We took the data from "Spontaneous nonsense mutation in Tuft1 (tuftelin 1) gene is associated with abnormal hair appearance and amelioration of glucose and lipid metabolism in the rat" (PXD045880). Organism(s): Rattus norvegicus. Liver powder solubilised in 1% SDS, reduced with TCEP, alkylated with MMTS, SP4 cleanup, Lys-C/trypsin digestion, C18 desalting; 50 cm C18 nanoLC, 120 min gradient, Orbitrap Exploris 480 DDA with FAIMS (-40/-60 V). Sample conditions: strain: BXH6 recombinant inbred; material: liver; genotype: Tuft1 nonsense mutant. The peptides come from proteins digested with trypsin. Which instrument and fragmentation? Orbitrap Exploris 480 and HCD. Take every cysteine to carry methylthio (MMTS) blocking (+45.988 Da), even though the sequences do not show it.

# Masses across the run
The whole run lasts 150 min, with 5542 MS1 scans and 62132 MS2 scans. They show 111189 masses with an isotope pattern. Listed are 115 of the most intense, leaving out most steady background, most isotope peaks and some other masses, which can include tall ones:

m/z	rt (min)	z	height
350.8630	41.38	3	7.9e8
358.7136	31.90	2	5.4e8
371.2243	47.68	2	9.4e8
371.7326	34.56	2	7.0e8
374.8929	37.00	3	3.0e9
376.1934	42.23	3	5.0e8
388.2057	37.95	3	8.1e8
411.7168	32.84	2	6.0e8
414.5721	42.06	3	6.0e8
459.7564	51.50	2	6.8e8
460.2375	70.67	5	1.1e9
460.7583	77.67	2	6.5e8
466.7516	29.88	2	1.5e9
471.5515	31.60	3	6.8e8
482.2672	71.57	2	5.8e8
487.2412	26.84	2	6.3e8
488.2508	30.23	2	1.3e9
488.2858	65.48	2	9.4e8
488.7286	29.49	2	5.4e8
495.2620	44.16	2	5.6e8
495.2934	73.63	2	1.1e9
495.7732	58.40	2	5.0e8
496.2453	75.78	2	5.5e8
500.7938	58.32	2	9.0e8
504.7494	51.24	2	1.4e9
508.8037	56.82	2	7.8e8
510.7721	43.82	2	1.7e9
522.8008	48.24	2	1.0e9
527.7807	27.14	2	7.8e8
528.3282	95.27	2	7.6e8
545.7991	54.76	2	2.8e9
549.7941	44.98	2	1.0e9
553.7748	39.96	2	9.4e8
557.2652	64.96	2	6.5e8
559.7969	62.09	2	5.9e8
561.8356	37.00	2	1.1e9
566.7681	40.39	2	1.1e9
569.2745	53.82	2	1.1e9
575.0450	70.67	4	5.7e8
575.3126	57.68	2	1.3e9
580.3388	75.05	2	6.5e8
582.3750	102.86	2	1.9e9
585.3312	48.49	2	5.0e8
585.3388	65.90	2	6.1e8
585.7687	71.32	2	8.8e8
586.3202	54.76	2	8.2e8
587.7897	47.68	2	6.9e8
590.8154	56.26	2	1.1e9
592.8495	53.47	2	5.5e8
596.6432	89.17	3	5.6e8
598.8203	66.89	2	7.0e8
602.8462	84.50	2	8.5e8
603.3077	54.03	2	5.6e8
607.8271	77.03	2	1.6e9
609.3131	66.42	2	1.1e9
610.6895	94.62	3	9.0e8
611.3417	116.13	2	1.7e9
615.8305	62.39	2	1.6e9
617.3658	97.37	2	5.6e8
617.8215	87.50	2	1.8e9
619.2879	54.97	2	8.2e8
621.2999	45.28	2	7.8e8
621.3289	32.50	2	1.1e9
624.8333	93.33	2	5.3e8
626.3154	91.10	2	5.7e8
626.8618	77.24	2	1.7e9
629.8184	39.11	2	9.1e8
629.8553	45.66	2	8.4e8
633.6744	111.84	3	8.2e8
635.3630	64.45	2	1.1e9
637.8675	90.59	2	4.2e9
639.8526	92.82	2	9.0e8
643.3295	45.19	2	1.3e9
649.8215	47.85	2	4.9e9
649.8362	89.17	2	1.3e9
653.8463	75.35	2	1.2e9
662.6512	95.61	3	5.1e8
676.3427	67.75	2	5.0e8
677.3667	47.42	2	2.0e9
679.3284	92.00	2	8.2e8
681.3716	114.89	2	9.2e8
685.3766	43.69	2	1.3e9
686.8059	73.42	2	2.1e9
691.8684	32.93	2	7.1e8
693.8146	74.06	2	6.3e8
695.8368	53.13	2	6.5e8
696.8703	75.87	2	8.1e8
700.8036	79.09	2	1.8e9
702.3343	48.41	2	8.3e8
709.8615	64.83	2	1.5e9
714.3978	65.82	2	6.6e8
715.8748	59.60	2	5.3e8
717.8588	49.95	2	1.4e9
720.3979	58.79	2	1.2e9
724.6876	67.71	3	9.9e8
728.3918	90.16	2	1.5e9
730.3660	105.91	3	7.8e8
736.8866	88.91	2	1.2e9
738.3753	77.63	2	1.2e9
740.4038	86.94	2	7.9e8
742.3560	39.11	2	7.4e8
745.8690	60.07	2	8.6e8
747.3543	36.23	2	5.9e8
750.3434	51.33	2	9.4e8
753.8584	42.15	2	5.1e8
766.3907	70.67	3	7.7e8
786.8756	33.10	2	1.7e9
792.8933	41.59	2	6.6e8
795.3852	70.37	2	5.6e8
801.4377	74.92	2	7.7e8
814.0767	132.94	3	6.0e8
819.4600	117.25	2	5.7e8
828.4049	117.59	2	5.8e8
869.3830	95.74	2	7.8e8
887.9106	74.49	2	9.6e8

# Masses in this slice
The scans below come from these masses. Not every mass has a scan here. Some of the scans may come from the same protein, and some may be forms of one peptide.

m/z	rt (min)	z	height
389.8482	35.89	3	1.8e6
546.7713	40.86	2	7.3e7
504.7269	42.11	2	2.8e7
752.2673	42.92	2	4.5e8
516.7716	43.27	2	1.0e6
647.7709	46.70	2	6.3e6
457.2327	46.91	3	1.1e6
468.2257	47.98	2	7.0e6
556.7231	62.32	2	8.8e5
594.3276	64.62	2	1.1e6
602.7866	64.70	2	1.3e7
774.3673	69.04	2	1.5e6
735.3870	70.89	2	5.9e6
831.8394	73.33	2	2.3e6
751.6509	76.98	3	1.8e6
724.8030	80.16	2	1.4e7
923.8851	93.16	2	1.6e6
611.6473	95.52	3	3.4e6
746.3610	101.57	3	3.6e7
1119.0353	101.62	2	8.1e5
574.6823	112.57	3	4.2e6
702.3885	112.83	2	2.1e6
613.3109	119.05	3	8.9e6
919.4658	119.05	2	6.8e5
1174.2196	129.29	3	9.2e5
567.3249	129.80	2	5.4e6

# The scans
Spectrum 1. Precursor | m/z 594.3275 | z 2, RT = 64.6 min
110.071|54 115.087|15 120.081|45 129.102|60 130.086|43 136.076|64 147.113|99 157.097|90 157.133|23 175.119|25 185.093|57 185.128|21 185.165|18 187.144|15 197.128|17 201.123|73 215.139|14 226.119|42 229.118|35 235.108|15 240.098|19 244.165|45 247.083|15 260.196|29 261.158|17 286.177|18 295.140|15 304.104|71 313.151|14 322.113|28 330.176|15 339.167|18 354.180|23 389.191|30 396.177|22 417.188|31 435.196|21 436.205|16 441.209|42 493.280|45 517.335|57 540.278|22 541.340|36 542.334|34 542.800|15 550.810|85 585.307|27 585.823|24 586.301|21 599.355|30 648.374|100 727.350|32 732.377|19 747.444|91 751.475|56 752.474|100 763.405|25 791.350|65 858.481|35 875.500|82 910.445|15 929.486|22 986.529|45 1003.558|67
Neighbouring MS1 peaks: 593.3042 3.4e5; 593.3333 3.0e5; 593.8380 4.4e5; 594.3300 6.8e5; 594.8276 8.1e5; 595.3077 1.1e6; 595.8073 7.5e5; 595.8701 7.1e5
Match: SPQQVMGSLIK
Confidence: almost certain
Source protein: Cytosolic iron-sulfur assembly component 3 (Ciao3, Q5BK18)
Explained peaks:
648.374  y6
147.113  y1
747.444  y7
157.097  a2
550.810  y10++
875.500  y8
201.123  int(SL)
1003.558  y9
129.102  y1-H2O
517.335  y5
185.093  b2
493.280  y9-H2O++
986.529  y9-NH3
130.086  y1-NH3
441.209  b4
226.119  int(PQ)
858.481  y8-NH3
260.196  y2
354.180  int(PQQ)
540.278  b5
910.445  b9-H2O
295.140  b3-H2O
313.151  b3

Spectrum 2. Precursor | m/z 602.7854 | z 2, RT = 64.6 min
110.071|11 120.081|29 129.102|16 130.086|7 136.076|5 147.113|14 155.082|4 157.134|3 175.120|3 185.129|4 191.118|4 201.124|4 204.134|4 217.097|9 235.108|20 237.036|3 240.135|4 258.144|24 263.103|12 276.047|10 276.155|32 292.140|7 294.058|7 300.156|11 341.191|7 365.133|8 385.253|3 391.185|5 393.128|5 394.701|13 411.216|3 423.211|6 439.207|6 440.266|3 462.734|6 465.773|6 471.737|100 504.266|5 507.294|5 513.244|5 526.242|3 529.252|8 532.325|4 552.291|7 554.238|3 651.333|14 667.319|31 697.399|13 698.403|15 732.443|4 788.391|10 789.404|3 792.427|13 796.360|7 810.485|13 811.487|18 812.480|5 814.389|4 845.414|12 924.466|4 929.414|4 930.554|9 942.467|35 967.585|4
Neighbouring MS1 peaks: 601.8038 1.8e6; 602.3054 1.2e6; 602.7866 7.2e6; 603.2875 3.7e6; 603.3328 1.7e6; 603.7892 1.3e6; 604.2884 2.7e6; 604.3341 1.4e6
Match: FDPGHFLDEK
Confidence: almost certain
Source protein: Cytochrome P450 2C70 (Cyp2c70, P19225)
Explained peaks:
471.737  y8++
942.467  y8
276.155  y2
667.319  int(PGHFLD)
120.081  immonium F
258.144  y2-H2O
235.108  a2
129.102  y1-H2O
147.113  y1
651.333  y5
394.701  y6++
845.414  y7
263.103  b2
110.071  immonium H
788.391  y6
529.252  y9++
292.140  int(PGH)
130.086  y1-NH3
552.291  int(PGHFL)
439.207  int(PGHF)
462.734  y8-H2O++
423.211  y7++
513.244  int(HFLD)
504.266  y4
391.185  y3
814.389  b7
929.414  b8
155.082  int(PG)
924.466  y8-H2O
554.238  b5
526.242  a5

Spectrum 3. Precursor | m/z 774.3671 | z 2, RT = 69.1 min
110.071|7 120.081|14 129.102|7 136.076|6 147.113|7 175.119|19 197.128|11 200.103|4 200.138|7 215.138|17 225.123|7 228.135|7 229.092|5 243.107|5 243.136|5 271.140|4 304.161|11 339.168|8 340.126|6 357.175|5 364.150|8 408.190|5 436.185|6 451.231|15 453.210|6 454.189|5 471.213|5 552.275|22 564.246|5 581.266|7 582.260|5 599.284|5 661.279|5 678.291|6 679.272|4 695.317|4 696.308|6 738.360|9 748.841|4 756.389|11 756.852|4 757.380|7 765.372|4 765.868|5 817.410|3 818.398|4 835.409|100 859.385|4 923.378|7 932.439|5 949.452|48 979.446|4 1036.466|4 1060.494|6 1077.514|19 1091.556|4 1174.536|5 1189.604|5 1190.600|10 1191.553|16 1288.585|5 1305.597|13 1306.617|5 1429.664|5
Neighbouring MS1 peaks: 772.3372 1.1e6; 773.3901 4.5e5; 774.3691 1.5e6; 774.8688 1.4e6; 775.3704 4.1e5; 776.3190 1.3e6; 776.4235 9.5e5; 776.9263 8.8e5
Match: ELNNQNPWTFER
Confidence: almost certain
Source protein: Large ribosomal subunit protein uL16m (Mrpl16, Q5M818)
Explained peaks:
835.409  y6
949.452  y7
552.275  y4
175.119  y1
1077.514  y8
215.138  a2
1191.553  y9
451.231  y3
120.081  immonium F
1305.597  y10
304.161  y2
738.360  y5
339.168  b3-H2O
225.123  b2-H2O
581.266  b5-H2O
200.138  int(LN-CO)
228.135  int(LN)
453.210  b4-H2O
1060.494  y8-NH3
932.439  y7-NH3
229.092  int(NN)
765.868  p-H2O++ M+1
357.175  b3
1174.536  y9-NH3
599.284  b5
564.246  int(WTFE)
582.260  b5-NH3
1288.585  y10-NH3
243.136  b2
471.213  b4
243.107  int(NQ)
454.189  b4-NH3
765.372  p-H2O++
695.317  b6-H2O
817.410  y6-H2O

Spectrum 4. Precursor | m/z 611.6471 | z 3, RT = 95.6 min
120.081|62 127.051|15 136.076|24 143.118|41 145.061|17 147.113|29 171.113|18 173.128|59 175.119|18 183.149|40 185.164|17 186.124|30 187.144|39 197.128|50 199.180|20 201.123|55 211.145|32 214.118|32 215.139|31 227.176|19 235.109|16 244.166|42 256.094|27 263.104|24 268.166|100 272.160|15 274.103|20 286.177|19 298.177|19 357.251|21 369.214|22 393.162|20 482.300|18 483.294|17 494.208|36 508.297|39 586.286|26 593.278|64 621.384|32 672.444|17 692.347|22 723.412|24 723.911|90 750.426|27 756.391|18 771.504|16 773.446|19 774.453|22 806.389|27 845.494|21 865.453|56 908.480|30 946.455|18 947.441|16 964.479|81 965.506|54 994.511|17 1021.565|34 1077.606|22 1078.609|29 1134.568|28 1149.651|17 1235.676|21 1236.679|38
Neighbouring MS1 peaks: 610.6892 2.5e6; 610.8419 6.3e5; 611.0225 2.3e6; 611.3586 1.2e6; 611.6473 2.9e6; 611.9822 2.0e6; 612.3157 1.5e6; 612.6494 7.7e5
Match: GSEVNVIGIGTNVVTCPK
Confidence: almost certain
Source protein: Nicotinate phosphoribosyltransferase (Naprt, Q6XQN1)
Explained peaks:
593.278  y5
244.166  y2
494.208  y4
908.480  b10-H2O
147.113  y1
1134.568  y11
256.094  b3-H2O
806.389  y7
586.286  b6
692.347  y6
274.103  b3
393.162  y3
946.455  y9-H2O
756.391  b8
145.061  b2
947.441  y9-NH3
272.160  int(IGT)
127.051  b2-H2O
Another precursor seems to contribute: LTAVPLSALVDEPVHIR [z=3] - y1 175.119, b2 215.139, b3 286.177, b5 482.300, y5 621.384, y6 750.426, y7 865.453, y9 1077.606, y11 1235.676

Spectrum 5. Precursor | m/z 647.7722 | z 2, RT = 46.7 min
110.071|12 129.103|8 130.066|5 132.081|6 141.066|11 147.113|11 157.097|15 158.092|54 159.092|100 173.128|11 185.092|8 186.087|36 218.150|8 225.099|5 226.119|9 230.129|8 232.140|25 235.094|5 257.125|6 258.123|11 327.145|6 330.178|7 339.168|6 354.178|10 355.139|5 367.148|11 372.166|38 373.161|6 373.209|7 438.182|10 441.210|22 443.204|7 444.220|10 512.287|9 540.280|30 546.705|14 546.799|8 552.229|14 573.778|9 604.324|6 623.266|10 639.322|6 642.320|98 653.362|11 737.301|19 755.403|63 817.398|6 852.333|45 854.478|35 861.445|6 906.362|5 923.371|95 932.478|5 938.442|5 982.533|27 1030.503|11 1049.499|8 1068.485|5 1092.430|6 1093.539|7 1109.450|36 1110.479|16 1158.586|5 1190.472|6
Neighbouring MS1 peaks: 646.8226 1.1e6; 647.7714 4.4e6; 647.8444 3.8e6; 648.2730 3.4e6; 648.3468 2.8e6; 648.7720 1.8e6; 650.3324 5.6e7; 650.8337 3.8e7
Match: NAWADNANACAK
Confidence: almost certain
Source protein: Phosphatidylinositol-3-phosphatase SAC1 (Sacm1l, Q9ES21)
Explained peaks:
159.092  immonium W
923.371  y9
158.092  a2
852.333  y8
372.166  b3
186.087  b2
1109.450  y10
737.301  y7
552.229  y5
367.148  y3
147.113  y1
258.123  int(AW)
623.266  y6
438.182  y4
230.129  int(AW-CO)
129.103  y1-H2O
218.150  y2
443.204  b4
1092.430  y10-NH3
257.125  int(ANA)
355.139  b3-NH3
Another precursor seems to contribute: SPQQVLPTPDGR [z=2] - b2 185.092, y2 232.140, b4 441.210, y4 444.220, b5 540.280, y6 642.320, b6 653.362, y7 755.403, y8 854.478, y9 982.533

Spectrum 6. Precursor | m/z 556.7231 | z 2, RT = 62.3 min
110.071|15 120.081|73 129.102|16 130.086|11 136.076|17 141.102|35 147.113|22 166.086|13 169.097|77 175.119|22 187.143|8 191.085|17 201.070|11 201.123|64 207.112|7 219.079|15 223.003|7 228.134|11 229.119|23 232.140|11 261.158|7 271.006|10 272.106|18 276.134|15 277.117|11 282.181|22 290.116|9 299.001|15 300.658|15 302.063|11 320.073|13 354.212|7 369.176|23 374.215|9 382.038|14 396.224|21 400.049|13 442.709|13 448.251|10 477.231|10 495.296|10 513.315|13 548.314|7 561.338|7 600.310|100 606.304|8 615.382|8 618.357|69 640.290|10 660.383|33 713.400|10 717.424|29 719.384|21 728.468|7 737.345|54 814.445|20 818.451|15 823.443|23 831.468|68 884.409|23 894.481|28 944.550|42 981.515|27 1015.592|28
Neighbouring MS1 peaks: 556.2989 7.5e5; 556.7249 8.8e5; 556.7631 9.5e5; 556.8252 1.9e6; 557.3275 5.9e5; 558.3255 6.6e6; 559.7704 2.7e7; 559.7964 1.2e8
Match: CCTLPEAQR
Confidence: almost certain
Source protein: Albumin (Alb, P02770)
Explained peaks:
600.310  y5
175.119  y1
814.445  y7
300.658  y5++
299.001  b2
382.038  b3-H2O
400.049  b3
713.400  y6
271.006  a2
374.215  y3

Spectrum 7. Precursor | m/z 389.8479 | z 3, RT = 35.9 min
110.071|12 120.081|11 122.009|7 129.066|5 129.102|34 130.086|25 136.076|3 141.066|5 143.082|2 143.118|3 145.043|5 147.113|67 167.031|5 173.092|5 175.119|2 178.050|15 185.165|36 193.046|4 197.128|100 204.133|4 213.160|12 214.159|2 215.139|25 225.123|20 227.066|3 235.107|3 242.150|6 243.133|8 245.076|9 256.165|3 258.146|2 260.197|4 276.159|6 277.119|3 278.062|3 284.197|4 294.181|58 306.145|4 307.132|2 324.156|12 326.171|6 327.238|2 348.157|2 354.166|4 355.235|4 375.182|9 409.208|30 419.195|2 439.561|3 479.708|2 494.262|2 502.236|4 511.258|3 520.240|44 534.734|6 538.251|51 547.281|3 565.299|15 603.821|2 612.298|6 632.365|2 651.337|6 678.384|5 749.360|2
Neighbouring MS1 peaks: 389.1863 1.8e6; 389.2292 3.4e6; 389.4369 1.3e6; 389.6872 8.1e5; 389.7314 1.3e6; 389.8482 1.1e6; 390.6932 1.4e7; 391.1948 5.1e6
Match: VCGLHGTSYGK
Confidence: highly likely
Source protein: Protein mono-ADP-ribosyltransferase PARP12 (Parp12, A6IET7)
Explained peaks:
147.113  y1
538.251  y5-NH3
129.102  y1-H2O
130.086  y1-NH3
110.071  immonium H
375.182  y7++
534.734  y10++
612.298  y6
204.133  y2
136.076  immonium Y
749.360  y7
307.132  b6++

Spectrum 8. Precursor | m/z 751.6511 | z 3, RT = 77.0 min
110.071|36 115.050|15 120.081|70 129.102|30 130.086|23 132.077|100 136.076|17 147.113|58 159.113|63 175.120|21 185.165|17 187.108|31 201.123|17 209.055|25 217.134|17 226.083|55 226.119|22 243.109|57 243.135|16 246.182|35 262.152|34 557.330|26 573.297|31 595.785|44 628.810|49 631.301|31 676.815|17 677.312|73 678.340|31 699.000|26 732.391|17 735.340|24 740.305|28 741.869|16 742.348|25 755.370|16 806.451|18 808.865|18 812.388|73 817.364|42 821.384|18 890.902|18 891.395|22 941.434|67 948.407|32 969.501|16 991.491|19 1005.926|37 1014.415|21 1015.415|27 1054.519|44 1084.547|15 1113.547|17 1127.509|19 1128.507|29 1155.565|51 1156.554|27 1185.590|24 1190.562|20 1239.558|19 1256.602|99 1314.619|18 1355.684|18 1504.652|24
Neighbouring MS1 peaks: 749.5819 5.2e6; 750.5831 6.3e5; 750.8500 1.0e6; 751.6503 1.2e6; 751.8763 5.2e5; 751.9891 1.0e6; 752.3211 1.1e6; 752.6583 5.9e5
Match: NQDDFECVTTLEGHENEVK
Confidence: almost certain
Source protein: Probable cytosolic iron-sulfur protein assembly protein CIAO1 (Ciao1, Q5M7T1)
Explained peaks:
1256.602  y11
812.388  y7
120.081  immonium F
941.434  y8
147.113  y1
243.109  b2
226.083  b2-NH3
1155.565  y10
628.810  y11++
1054.519  y9
817.364  y14++
1005.926  y17++
110.071  immonium H
246.182  y2
948.407  y16++
678.340  y12++
129.102  y1-H2O
130.086  y1-NH3
890.902  y15++
1355.684  y12
201.123  int(VT)
243.135  int(LE)
755.370  y6

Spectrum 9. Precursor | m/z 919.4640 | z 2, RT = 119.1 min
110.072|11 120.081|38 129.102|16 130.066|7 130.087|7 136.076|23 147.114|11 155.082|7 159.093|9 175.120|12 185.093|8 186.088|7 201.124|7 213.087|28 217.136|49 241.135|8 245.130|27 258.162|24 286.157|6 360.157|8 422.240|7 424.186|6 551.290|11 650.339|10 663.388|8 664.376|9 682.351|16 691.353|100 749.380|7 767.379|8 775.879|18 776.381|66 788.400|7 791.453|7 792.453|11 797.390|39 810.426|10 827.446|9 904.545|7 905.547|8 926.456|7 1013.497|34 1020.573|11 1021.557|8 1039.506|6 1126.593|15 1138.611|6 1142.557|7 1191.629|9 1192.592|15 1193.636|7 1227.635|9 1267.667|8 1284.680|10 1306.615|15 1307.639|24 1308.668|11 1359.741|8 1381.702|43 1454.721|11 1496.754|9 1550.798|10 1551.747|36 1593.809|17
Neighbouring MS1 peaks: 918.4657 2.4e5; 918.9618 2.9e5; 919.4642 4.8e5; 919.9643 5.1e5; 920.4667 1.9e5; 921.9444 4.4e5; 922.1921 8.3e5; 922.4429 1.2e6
Match: MLPDPGTLGEYIEQFK
Confidence: almost certain
Source protein: Sulfotransferase 1C1 (Sult1c1, P50237)
Explained peaks:
691.353  y12++
217.136  a2
1381.702  y12
797.390  y14++
120.081  immonium F
1013.497  y8
213.087  int(PD)
245.130  b2
136.076  immonium Y
1593.809  y14
682.351  y12-H2O++
129.102  y1-H2O
1126.593  y9
551.290  y4
147.114  y1
1284.680  y11
827.446  y6
1227.635  y10
1496.754  y13
664.376  y5
185.093  int(PD-CO)
788.400  y14-H2O++
422.240  y3
155.082  int(PG)
130.087  y1-NH3

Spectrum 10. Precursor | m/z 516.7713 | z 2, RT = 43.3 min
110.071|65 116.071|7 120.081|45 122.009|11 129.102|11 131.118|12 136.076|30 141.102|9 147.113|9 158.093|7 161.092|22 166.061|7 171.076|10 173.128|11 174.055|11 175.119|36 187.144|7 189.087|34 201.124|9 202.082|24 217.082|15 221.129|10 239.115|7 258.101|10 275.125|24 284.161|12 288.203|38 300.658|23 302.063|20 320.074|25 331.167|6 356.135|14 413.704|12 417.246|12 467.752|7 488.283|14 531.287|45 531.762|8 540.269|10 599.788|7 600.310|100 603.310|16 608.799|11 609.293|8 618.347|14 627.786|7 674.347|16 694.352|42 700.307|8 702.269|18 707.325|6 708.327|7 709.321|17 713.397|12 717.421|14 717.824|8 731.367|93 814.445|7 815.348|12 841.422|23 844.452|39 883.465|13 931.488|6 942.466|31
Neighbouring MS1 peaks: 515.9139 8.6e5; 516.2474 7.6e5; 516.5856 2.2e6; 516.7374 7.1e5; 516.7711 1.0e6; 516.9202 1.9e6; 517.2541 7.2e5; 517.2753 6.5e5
Match: TSLGADALER
Confidence: almost certain
Source protein: Protein mono-ADP-ribosyltransferase PARP12 (Parp12, A6IET7)
Explained peaks:
731.367  y7
844.452  y8
175.119  y1
189.087  b2
161.092  a2
603.310  y5
674.347  y6
488.283  y4
417.246  y3
284.161  b3-H2O
171.076  b2-H2O
158.093  y1-NH3
931.488  y9

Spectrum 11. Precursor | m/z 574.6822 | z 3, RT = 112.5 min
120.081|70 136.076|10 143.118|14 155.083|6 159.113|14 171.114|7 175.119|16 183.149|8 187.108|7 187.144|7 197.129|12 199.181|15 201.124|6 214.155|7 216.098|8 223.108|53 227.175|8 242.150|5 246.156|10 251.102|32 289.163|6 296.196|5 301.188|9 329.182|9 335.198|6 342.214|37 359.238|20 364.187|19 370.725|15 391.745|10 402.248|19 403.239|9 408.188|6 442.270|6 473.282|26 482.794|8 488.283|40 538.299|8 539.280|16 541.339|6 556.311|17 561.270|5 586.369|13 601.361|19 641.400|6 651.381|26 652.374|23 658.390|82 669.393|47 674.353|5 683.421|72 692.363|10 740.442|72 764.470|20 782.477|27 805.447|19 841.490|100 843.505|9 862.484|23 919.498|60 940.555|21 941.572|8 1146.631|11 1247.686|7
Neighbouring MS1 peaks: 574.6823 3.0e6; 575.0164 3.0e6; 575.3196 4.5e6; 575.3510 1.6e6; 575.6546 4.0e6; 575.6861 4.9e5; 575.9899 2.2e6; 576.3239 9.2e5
Match: QLGSGLLLVTGPLALNR
Confidence: almost certain
Source protein: Large ribosomal subunit protein eL6 (Rpl6, P21533)
Explained peaks:
841.490  y8
740.442  y7
683.421  y6
669.393  b7
342.214  y6++
782.477  b8
473.282  y4
651.381  b7-H2O
652.374  b7-NH3
940.555  y9
764.470  b8-H2O
402.248  y3
556.311  b6
539.280  b6-NH3
175.119  y1
370.725  y7++
199.181  int(LL-CO)
143.118  int(LG-CO)
586.369  y5
538.299  b6-H2O
227.175  int(LL)
171.114  int(LG)
214.155  a2
155.083  int(GP)
641.400  a7
201.124  int(VT)
289.163  y2
242.150  b2

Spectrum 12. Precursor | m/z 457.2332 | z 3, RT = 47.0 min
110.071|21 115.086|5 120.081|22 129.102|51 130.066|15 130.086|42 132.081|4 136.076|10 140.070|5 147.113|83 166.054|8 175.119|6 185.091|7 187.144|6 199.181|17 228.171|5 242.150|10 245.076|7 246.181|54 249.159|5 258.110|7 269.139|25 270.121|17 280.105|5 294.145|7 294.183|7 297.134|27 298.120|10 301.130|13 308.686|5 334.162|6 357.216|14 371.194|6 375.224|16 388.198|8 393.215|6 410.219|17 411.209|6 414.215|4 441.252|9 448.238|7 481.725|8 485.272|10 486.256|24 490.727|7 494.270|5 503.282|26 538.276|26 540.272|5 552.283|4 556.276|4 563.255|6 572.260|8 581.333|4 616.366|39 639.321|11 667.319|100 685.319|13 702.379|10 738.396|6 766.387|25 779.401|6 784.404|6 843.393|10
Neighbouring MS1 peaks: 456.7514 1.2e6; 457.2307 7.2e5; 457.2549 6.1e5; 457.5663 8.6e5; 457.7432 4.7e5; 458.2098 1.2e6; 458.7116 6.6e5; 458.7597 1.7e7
Match: IIYHTSFDVM(+15.99)K
Confidence: almost certain
Source protein: Sulfotransferase 1C1 (Sult1c1, P50237)
Explained peaks:
147.113  y1
129.102  y1-H2O
130.086  y1-NH3
120.081  immonium F
110.071  immonium H
199.181  a2
136.076  immonium Y
843.393  y7
481.725  y8-H2O++
572.260  y9++
490.727  y8++
294.145  y2
563.255  y9-H2O++
393.215  y3
414.215  int(IYH)

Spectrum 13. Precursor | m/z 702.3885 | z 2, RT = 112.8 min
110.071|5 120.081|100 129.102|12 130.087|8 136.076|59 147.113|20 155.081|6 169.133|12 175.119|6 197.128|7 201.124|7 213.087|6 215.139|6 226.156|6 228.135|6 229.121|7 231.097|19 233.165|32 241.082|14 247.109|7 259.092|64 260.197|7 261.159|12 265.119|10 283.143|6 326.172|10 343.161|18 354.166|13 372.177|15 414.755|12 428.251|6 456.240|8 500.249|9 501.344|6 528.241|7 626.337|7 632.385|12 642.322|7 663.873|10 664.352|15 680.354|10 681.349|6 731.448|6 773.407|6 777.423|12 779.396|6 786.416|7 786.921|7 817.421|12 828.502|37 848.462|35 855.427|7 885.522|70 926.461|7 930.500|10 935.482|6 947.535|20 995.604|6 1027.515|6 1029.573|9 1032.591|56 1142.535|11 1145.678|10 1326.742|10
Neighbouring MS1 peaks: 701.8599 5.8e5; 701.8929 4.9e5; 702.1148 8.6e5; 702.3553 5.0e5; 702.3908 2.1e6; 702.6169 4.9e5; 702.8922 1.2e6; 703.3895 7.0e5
Match: EEIFGPVMQILK
Confidence: almost certain
Source protein: Aldehyde dehydrogenase, mitochondrial (Aldh2, P11884)
Explained peaks:
120.081  immonium F
885.522  y8
259.092  b2
1032.591  y9
828.502  y7
233.165  int(IF-CO)
147.113  y1
231.097  a2
372.177  b3
241.082  b2-H2O
354.166  b3-H2O
632.385  y5
414.755  y7++
169.133  int(PV-CO)
261.159  int(IF)
129.102  y1-H2O
1145.678  y10
130.087  y1-NH3
197.128  int(PV)
260.197  y2
155.081  int(GP)
501.344  y4
731.448  y6

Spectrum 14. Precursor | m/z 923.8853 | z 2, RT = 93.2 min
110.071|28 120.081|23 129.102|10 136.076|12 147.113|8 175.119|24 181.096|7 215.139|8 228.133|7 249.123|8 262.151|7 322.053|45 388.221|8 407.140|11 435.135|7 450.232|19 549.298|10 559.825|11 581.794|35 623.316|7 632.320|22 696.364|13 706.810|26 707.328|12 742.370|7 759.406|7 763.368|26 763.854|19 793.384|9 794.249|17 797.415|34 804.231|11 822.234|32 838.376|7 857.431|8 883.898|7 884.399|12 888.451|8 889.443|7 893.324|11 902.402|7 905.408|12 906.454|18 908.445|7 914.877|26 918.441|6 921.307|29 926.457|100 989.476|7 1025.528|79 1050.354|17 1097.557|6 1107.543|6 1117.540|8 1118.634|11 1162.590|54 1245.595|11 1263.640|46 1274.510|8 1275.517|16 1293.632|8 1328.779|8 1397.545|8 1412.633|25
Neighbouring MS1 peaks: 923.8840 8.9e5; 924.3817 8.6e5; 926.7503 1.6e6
Match: CGDLCTHVETFVSSTR
Confidence: almost certain
Source protein: ATP-dependent clpX-like chaperone, mitochondrial (Clpx, Q5U2U0)
Explained peaks:
926.457  y8
1025.528  y9
1162.590  y10
1263.640  y11
322.053  b3
581.794  y10++
797.415  y7
822.234  b7
921.307  b8
110.071  immonium H
914.877  p-H2O++
763.368  y13++
706.810  y12++
1412.633  y12
175.119  y1
120.081  immonium F
632.320  y11++
450.232  y4
794.249  a7
1050.354  b9
696.364  y6
804.231  b7-H2O
407.140  a4
549.298  y5
1397.545  b12
249.123  int(TF)
623.316  y11-H2O++
908.445  y8-H2O
435.135  b4

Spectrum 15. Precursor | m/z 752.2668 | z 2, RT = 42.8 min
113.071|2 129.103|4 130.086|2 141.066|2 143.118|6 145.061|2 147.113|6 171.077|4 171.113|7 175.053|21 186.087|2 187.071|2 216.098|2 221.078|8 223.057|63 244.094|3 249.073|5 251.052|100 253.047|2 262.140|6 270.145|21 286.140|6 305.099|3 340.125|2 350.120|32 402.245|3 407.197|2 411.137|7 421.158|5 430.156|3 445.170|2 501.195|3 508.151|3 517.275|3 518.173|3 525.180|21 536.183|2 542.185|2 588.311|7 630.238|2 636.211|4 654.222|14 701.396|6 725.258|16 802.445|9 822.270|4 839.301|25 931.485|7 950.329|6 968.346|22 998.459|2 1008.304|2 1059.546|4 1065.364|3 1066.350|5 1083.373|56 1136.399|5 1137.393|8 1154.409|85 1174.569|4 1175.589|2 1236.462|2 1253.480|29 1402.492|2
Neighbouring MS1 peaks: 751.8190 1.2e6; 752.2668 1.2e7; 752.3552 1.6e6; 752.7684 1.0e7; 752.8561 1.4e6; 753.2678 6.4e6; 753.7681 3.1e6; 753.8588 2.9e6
Match: TCVADENAENCDK
Confidence: almost certain
Source protein: Albumin (Alb, P02770)
Explained peaks:
251.052  b2
1154.409  y10
223.057  a2
1083.373  y9
350.120  b3
1253.480  y11
839.301  y7
968.346  y8
525.180  y4
725.258  y6
654.222  y5
221.078  int(CV-CO)
1137.393  y10-NH3
411.137  y3
171.113  int(VA)
143.118  int(VA-CO)
147.113  y1
950.329  y8-H2O
286.140  int(VAD)
262.140  y2
421.158  b4
249.073  int(CV)
1136.399  y10-H2O
1066.350  y9-NH3
129.103  y1-H2O
822.270  y7-NH3
636.211  y5-H2O
244.094  int(EN)
518.173  b5-H2O
430.156  int(ADEN)
508.151  y4-NH3
1065.364  y9-H2O
1236.462  y11-NH3
536.183  b5
187.071  int(AD)
216.098  int(EN-CO)
130.086  y1-NH3
542.185  y9++
186.087  int(NA)

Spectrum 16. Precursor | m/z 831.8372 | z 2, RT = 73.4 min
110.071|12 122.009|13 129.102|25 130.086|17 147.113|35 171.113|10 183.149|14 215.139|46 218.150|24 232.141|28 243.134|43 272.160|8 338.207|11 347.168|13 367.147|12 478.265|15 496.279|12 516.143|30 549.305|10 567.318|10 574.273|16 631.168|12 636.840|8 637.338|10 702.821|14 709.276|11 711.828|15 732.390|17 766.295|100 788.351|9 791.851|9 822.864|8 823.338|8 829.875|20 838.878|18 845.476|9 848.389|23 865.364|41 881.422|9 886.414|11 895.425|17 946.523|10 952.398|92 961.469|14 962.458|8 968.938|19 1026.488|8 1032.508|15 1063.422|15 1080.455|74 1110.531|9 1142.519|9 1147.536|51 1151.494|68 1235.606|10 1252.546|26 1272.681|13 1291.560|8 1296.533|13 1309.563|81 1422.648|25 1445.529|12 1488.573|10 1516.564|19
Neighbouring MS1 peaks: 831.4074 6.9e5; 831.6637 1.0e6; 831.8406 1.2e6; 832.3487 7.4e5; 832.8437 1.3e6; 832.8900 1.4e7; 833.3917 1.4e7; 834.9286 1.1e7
Match: LRDNYGELADCCAK
Confidence: highly likely
Source protein: Albumin (Alb, P02770)
Explained peaks:
766.295  y13-H2O++
1147.536  b10
147.113  y1
516.143  y4
129.102  y1-H2O
218.150  y2
848.389  b7
1516.564  b13
130.086  y1-NH3
574.273  b10++
1032.508  b9
961.469  b8
1296.533  b11
631.168  y5
1445.529  b12
367.147  y3
1488.573  a13

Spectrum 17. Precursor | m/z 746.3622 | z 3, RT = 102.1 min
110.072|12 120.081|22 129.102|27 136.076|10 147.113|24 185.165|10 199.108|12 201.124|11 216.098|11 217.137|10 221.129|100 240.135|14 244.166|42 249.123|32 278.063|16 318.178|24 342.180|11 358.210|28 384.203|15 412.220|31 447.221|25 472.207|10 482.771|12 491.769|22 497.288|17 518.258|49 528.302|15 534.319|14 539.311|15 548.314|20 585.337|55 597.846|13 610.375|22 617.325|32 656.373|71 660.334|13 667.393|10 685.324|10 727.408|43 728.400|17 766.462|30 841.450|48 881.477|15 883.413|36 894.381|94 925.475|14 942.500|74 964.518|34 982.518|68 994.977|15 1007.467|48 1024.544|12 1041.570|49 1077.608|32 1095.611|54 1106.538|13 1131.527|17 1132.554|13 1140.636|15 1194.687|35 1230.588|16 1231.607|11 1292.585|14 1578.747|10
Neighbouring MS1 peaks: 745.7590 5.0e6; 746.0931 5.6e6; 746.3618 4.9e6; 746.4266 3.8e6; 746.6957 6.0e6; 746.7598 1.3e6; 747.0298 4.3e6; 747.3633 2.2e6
Match: TFPTVNPSTGEVICQVAEGNK
Confidence: almost certain
Source protein: Aldehyde dehydrogenase, mitochondrial (Aldh2, P11884)
Explained peaks:
221.129  a2
894.381  y8
518.258  y5
1007.467  y9
617.325  y6
249.123  b2
412.220  int(PTVN)
129.102  y1-H2O
447.221  b4
147.113  y1
318.178  y3
120.081  immonium F
1131.527  b11
1230.588  b12
994.977  y19++
1292.585  y12
1106.538  y10
660.334  b6
472.207  int(PSTGE)

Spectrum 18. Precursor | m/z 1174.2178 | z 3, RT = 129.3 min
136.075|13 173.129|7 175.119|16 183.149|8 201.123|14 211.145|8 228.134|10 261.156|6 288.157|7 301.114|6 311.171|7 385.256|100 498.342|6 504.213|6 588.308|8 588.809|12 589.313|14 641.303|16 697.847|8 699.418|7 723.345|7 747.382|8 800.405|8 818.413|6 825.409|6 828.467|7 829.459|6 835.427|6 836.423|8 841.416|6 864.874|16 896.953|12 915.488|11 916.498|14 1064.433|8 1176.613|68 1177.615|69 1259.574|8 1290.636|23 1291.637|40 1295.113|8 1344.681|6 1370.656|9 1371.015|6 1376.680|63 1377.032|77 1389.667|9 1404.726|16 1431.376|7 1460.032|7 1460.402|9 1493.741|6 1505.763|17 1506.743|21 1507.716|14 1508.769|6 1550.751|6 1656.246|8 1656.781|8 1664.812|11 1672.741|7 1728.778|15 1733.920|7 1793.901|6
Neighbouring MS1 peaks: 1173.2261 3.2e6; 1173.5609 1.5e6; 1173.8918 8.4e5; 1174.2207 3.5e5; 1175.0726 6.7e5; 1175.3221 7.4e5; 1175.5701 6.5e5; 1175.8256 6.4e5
Match: LPSCNLEIIDHIVGNQPDQEM(+15.99)ESASEWYLK
Confidence: highly likely
Source protein: 4-hydroxyphenylpyruvate dioxygenase (Hpd, P32755)
Explained peaks:
1376.680  b12-H2O
641.303  b11++
864.874  y14++
136.075  immonium Y
896.953  b16++
1664.812  b15
747.382  b13++
211.145  b2
697.847  b12++
183.149  a2
1259.574  y10
1550.751  b14
1493.741  b13
825.409  y6

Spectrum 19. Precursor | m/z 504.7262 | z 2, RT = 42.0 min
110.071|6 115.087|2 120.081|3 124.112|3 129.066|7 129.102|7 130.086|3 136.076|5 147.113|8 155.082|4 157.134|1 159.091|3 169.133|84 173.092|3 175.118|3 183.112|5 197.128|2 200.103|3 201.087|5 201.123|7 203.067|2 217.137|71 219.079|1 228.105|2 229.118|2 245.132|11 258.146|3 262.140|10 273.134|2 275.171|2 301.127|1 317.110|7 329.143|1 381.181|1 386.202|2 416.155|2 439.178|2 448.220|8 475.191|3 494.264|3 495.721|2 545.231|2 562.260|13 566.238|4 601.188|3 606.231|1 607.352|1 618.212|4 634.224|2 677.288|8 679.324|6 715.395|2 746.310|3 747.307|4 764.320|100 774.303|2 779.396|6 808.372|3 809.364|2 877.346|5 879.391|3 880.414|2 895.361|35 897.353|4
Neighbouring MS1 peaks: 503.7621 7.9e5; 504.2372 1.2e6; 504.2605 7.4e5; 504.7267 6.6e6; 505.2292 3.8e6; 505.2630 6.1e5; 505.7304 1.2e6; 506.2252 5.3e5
Match: LMSDNWDK
Confidence: almost certain
Source protein: Sulfotransferase 1C1 (Sult1c1, P50237)
Explained peaks:
764.320  y6
217.137  a2
895.361  y7
562.260  y4
245.132  b2
262.140  y2
147.113  y1
448.220  y3
677.288  y5
317.110  int(SDN)
129.102  y1-H2O
877.346  y7-H2O
747.307  b6
130.086  y1-NH3
159.091  immonium W
746.310  y6-H2O
545.231  y4-NH3
416.155  int(DNW)
273.134  int(NW-CO)
495.721  p-H2O++
439.178  y7-H2O++
203.067  int(SD)
301.127  int(NW)
219.079  int(MS)

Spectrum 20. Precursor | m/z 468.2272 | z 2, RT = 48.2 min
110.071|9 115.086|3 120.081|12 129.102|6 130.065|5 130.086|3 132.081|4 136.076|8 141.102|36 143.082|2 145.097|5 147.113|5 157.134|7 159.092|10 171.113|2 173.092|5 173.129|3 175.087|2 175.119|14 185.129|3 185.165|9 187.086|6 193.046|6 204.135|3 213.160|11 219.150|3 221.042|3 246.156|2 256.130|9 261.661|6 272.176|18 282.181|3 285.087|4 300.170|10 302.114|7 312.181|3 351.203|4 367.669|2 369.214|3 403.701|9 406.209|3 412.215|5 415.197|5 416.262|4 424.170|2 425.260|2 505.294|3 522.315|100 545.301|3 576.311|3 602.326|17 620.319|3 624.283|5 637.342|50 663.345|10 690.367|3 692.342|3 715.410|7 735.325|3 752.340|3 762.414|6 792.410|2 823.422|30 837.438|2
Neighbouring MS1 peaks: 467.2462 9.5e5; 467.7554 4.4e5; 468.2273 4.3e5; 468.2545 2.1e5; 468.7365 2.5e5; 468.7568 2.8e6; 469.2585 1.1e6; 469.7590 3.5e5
Match: ACIGEGLAR
Confidence: highly likely
Source protein: Cytochrome P450 2C70 (Cyp2c70, P19225)
Explained peaks:
602.326  y6
175.119  y1
715.410  y7
193.046  a2
416.262  y4
221.042  b2
545.301  y5
246.156  y2
Another precursor seems to contribute: IWDPIHR [z=2] - b2 300.170, b3 415.197, y3 425.260, y4 522.315, y5 637.342, y6 823.422

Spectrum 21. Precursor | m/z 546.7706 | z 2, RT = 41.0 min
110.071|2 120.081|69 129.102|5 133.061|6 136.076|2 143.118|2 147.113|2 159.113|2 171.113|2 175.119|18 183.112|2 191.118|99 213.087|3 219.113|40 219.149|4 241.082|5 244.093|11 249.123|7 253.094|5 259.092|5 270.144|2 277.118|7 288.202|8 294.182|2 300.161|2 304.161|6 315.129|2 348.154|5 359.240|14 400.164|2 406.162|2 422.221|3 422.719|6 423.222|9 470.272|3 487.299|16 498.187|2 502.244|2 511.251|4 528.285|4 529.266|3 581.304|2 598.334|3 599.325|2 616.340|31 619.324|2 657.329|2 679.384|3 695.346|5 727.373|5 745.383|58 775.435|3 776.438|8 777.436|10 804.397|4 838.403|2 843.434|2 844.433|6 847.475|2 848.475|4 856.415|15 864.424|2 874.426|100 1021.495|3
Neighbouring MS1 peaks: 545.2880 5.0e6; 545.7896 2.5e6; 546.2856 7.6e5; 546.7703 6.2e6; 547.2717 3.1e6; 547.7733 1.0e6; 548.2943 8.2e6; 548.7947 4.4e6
Match: AFEEEQALR
Confidence: almost certain
Source protein: 4-hydroxyphenylpyruvate dioxygenase (Hpd, P32755)
Explained peaks:
874.426  y7
191.118  a2
120.081  immonium F
745.383  y6
219.113  b2
616.340  y5
175.119  y1
487.299  y4
856.415  y7-H2O
359.240  y3
288.202  y2
249.123  int(FE-CO)
277.118  int(FE)
727.373  y6-H2O
241.082  int(EE-H2O)
259.092  int(EE)
348.154  b3
511.251  y8++
470.272  y4-NH3
1021.495  y8
598.334  y5-H2O
406.162  int(FEE)
300.161  y5-NH3++
502.244  y8-H2O++

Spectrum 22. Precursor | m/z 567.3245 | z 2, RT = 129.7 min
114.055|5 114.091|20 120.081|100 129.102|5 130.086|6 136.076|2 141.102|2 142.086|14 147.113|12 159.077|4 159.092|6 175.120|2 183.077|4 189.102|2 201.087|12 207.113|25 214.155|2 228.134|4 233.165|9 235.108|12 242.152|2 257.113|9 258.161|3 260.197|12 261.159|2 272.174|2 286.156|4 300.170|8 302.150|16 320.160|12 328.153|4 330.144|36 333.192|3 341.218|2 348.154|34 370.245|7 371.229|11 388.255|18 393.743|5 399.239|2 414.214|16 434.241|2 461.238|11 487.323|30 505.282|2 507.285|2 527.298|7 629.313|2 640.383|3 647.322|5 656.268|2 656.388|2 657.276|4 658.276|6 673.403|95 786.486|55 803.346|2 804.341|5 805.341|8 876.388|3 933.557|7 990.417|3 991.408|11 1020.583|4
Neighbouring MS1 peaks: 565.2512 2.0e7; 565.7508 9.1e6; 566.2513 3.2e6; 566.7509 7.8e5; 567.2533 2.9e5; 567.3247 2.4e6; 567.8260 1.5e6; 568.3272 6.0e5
Match: (+42.01)-ASFIWVQLK
Confidence: almost certain
Source protein: Programmed cell death 6-interacting protein (Pdcd6ip, Q9QZA2)
Explained peaks:
120.081  immonium F
673.403  y5
786.486  y6
330.144  b3-H2O
348.154  b3
487.323  y4
207.113  int(SF-CO)
388.255  y3
414.214  int(WVQ)
235.108  int(SF)
201.087  b2
147.113  y1
260.197  y2
320.160  a3
371.229  y3-NH3
461.238  b4
233.165  int(FI-CO)
300.170  int(IW)
370.245  y3-H2O
933.557  y7
527.298  int(IWVQ)
130.086  y1-NH3
159.092  immonium W
114.055  b1
129.102  y1-H2O
647.322  b5
393.743  y6++
228.134  int(VQ)
1020.583  y8
183.077  b2-H2O
286.156  int(WV)
258.161  int(WV-CO)
242.152  int(QL)
341.218  int(VQL)
399.239  int(IWV)
629.313  b5-H2O
272.174  int(IW-CO)
261.159  int(FI)
214.155  int(QL-CO)

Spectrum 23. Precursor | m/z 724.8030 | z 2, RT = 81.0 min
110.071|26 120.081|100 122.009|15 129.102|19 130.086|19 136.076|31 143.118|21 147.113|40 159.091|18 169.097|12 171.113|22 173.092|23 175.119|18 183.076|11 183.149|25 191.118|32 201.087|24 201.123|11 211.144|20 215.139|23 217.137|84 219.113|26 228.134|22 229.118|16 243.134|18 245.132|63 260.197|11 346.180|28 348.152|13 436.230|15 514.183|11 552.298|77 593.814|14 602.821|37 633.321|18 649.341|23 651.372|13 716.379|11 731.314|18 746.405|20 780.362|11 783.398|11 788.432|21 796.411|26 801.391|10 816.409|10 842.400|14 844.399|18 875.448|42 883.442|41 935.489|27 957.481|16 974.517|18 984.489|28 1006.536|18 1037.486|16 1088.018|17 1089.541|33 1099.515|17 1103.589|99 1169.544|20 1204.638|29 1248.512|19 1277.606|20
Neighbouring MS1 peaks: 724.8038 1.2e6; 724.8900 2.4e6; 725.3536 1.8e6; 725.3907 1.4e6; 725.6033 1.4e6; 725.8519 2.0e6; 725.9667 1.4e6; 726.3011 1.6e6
Match: EACDTSFNVNFR
Confidence: almost certain
Source protein: L-xylulose reductase (Dcxr, Q920P0)
Explained peaks:
120.081  immonium F
883.442  y7
984.489  y8
796.411  y6
201.087  b2
173.092  a2
649.341  y5
1248.512  y10
175.119  y1
1099.515  y9
436.230  y3
183.076  b2-H2O

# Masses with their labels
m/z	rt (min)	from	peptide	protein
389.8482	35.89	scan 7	VCGLHGTSYGK	Parp12
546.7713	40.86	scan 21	AFEEEQALR	Hpd
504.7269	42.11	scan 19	LMSDNWDK	Sult1c1
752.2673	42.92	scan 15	TCVADENAENCDK	Alb
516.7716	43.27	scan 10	TSLGADALER	Parp12
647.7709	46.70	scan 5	NAWADNANACAK	Sacm1l
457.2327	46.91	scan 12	IIYHTSFDVM(+15.99)K	Sult1c1
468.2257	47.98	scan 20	ACIGEGLAR	Cyp2c70
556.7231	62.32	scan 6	CCTLPEAQR	Alb
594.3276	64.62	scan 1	SPQQVMGSLIK	Ciao3
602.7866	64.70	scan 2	FDPGHFLDEK	Cyp2c70
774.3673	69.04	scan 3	ELNNQNPWTFER	Mrpl16
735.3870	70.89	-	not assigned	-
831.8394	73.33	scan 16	LRDNYGELADCCAK	Alb
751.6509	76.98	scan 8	NQDDFECVTTLEGHENEVK	Ciao1
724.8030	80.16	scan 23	EACDTSFNVNFR	Dcxr
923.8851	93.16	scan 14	CGDLCTHVETFVSSTR	Clpx
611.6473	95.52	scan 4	GSEVNVIGIGTNVVTCPK	Naprt
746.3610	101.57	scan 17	TFPTVNPSTGEVICQVAEGNK	Aldh2
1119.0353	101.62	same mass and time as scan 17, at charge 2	TFPTVNPSTGEVICQVAEGNK	Aldh2
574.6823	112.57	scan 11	QLGSGLLLVTGPLALNR	Rpl6
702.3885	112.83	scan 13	EEIFGPVMQILK	Aldh2
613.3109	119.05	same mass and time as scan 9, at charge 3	MLPDPGTLGEYIEQFK	Sult1c1
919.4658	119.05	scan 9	MLPDPGTLGEYIEQFK	Sult1c1
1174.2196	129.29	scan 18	LPSCNLEIIDHIVGNQPDQEM(+15.99)ESASEWYLK	Hpd
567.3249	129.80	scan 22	(+42.01)-ASFIWVQLK	Pdcd6ip

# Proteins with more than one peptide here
- Scans 2 and 20: 2 peptides of Cytochrome P450 2C70 (Cyp2c70, P19225). These scans cover residues 406-415 and 433-441 of its 489 residues.
- Scans 6, 15 and 16: 3 peptides of Albumin (Alb, P02770). These scans cover residues 76-88, 104-117 and 461-469 of its 608 residues.
- Scans 7 and 10: 2 peptides of Protein mono-ADP-ribosyltransferase PARP12 (Parp12, A6IET7). These scans cover residues 33-42 and 588-598 of its 706 residues.
- Scans 9, 12 and 19: 3 peptides of Sulfotransferase 1C1 (Sult1c1, P50237). These scans cover residues 31-38, 157-172 and 232-242 of its 304 residues.
- Scans 13 and 17: 2 peptides of Aldehyde dehydrogenase, mitochondrial (Aldh2, P11884). These scans cover residues 55-75 and 417-428 of its 519 residues.
- Scans 18 and 21: 2 peptides of 4-hydroxyphenylpyruvate dioxygenase (Hpd, P32755). These scans cover residues 173-202 and 370-378 of its 393 residues.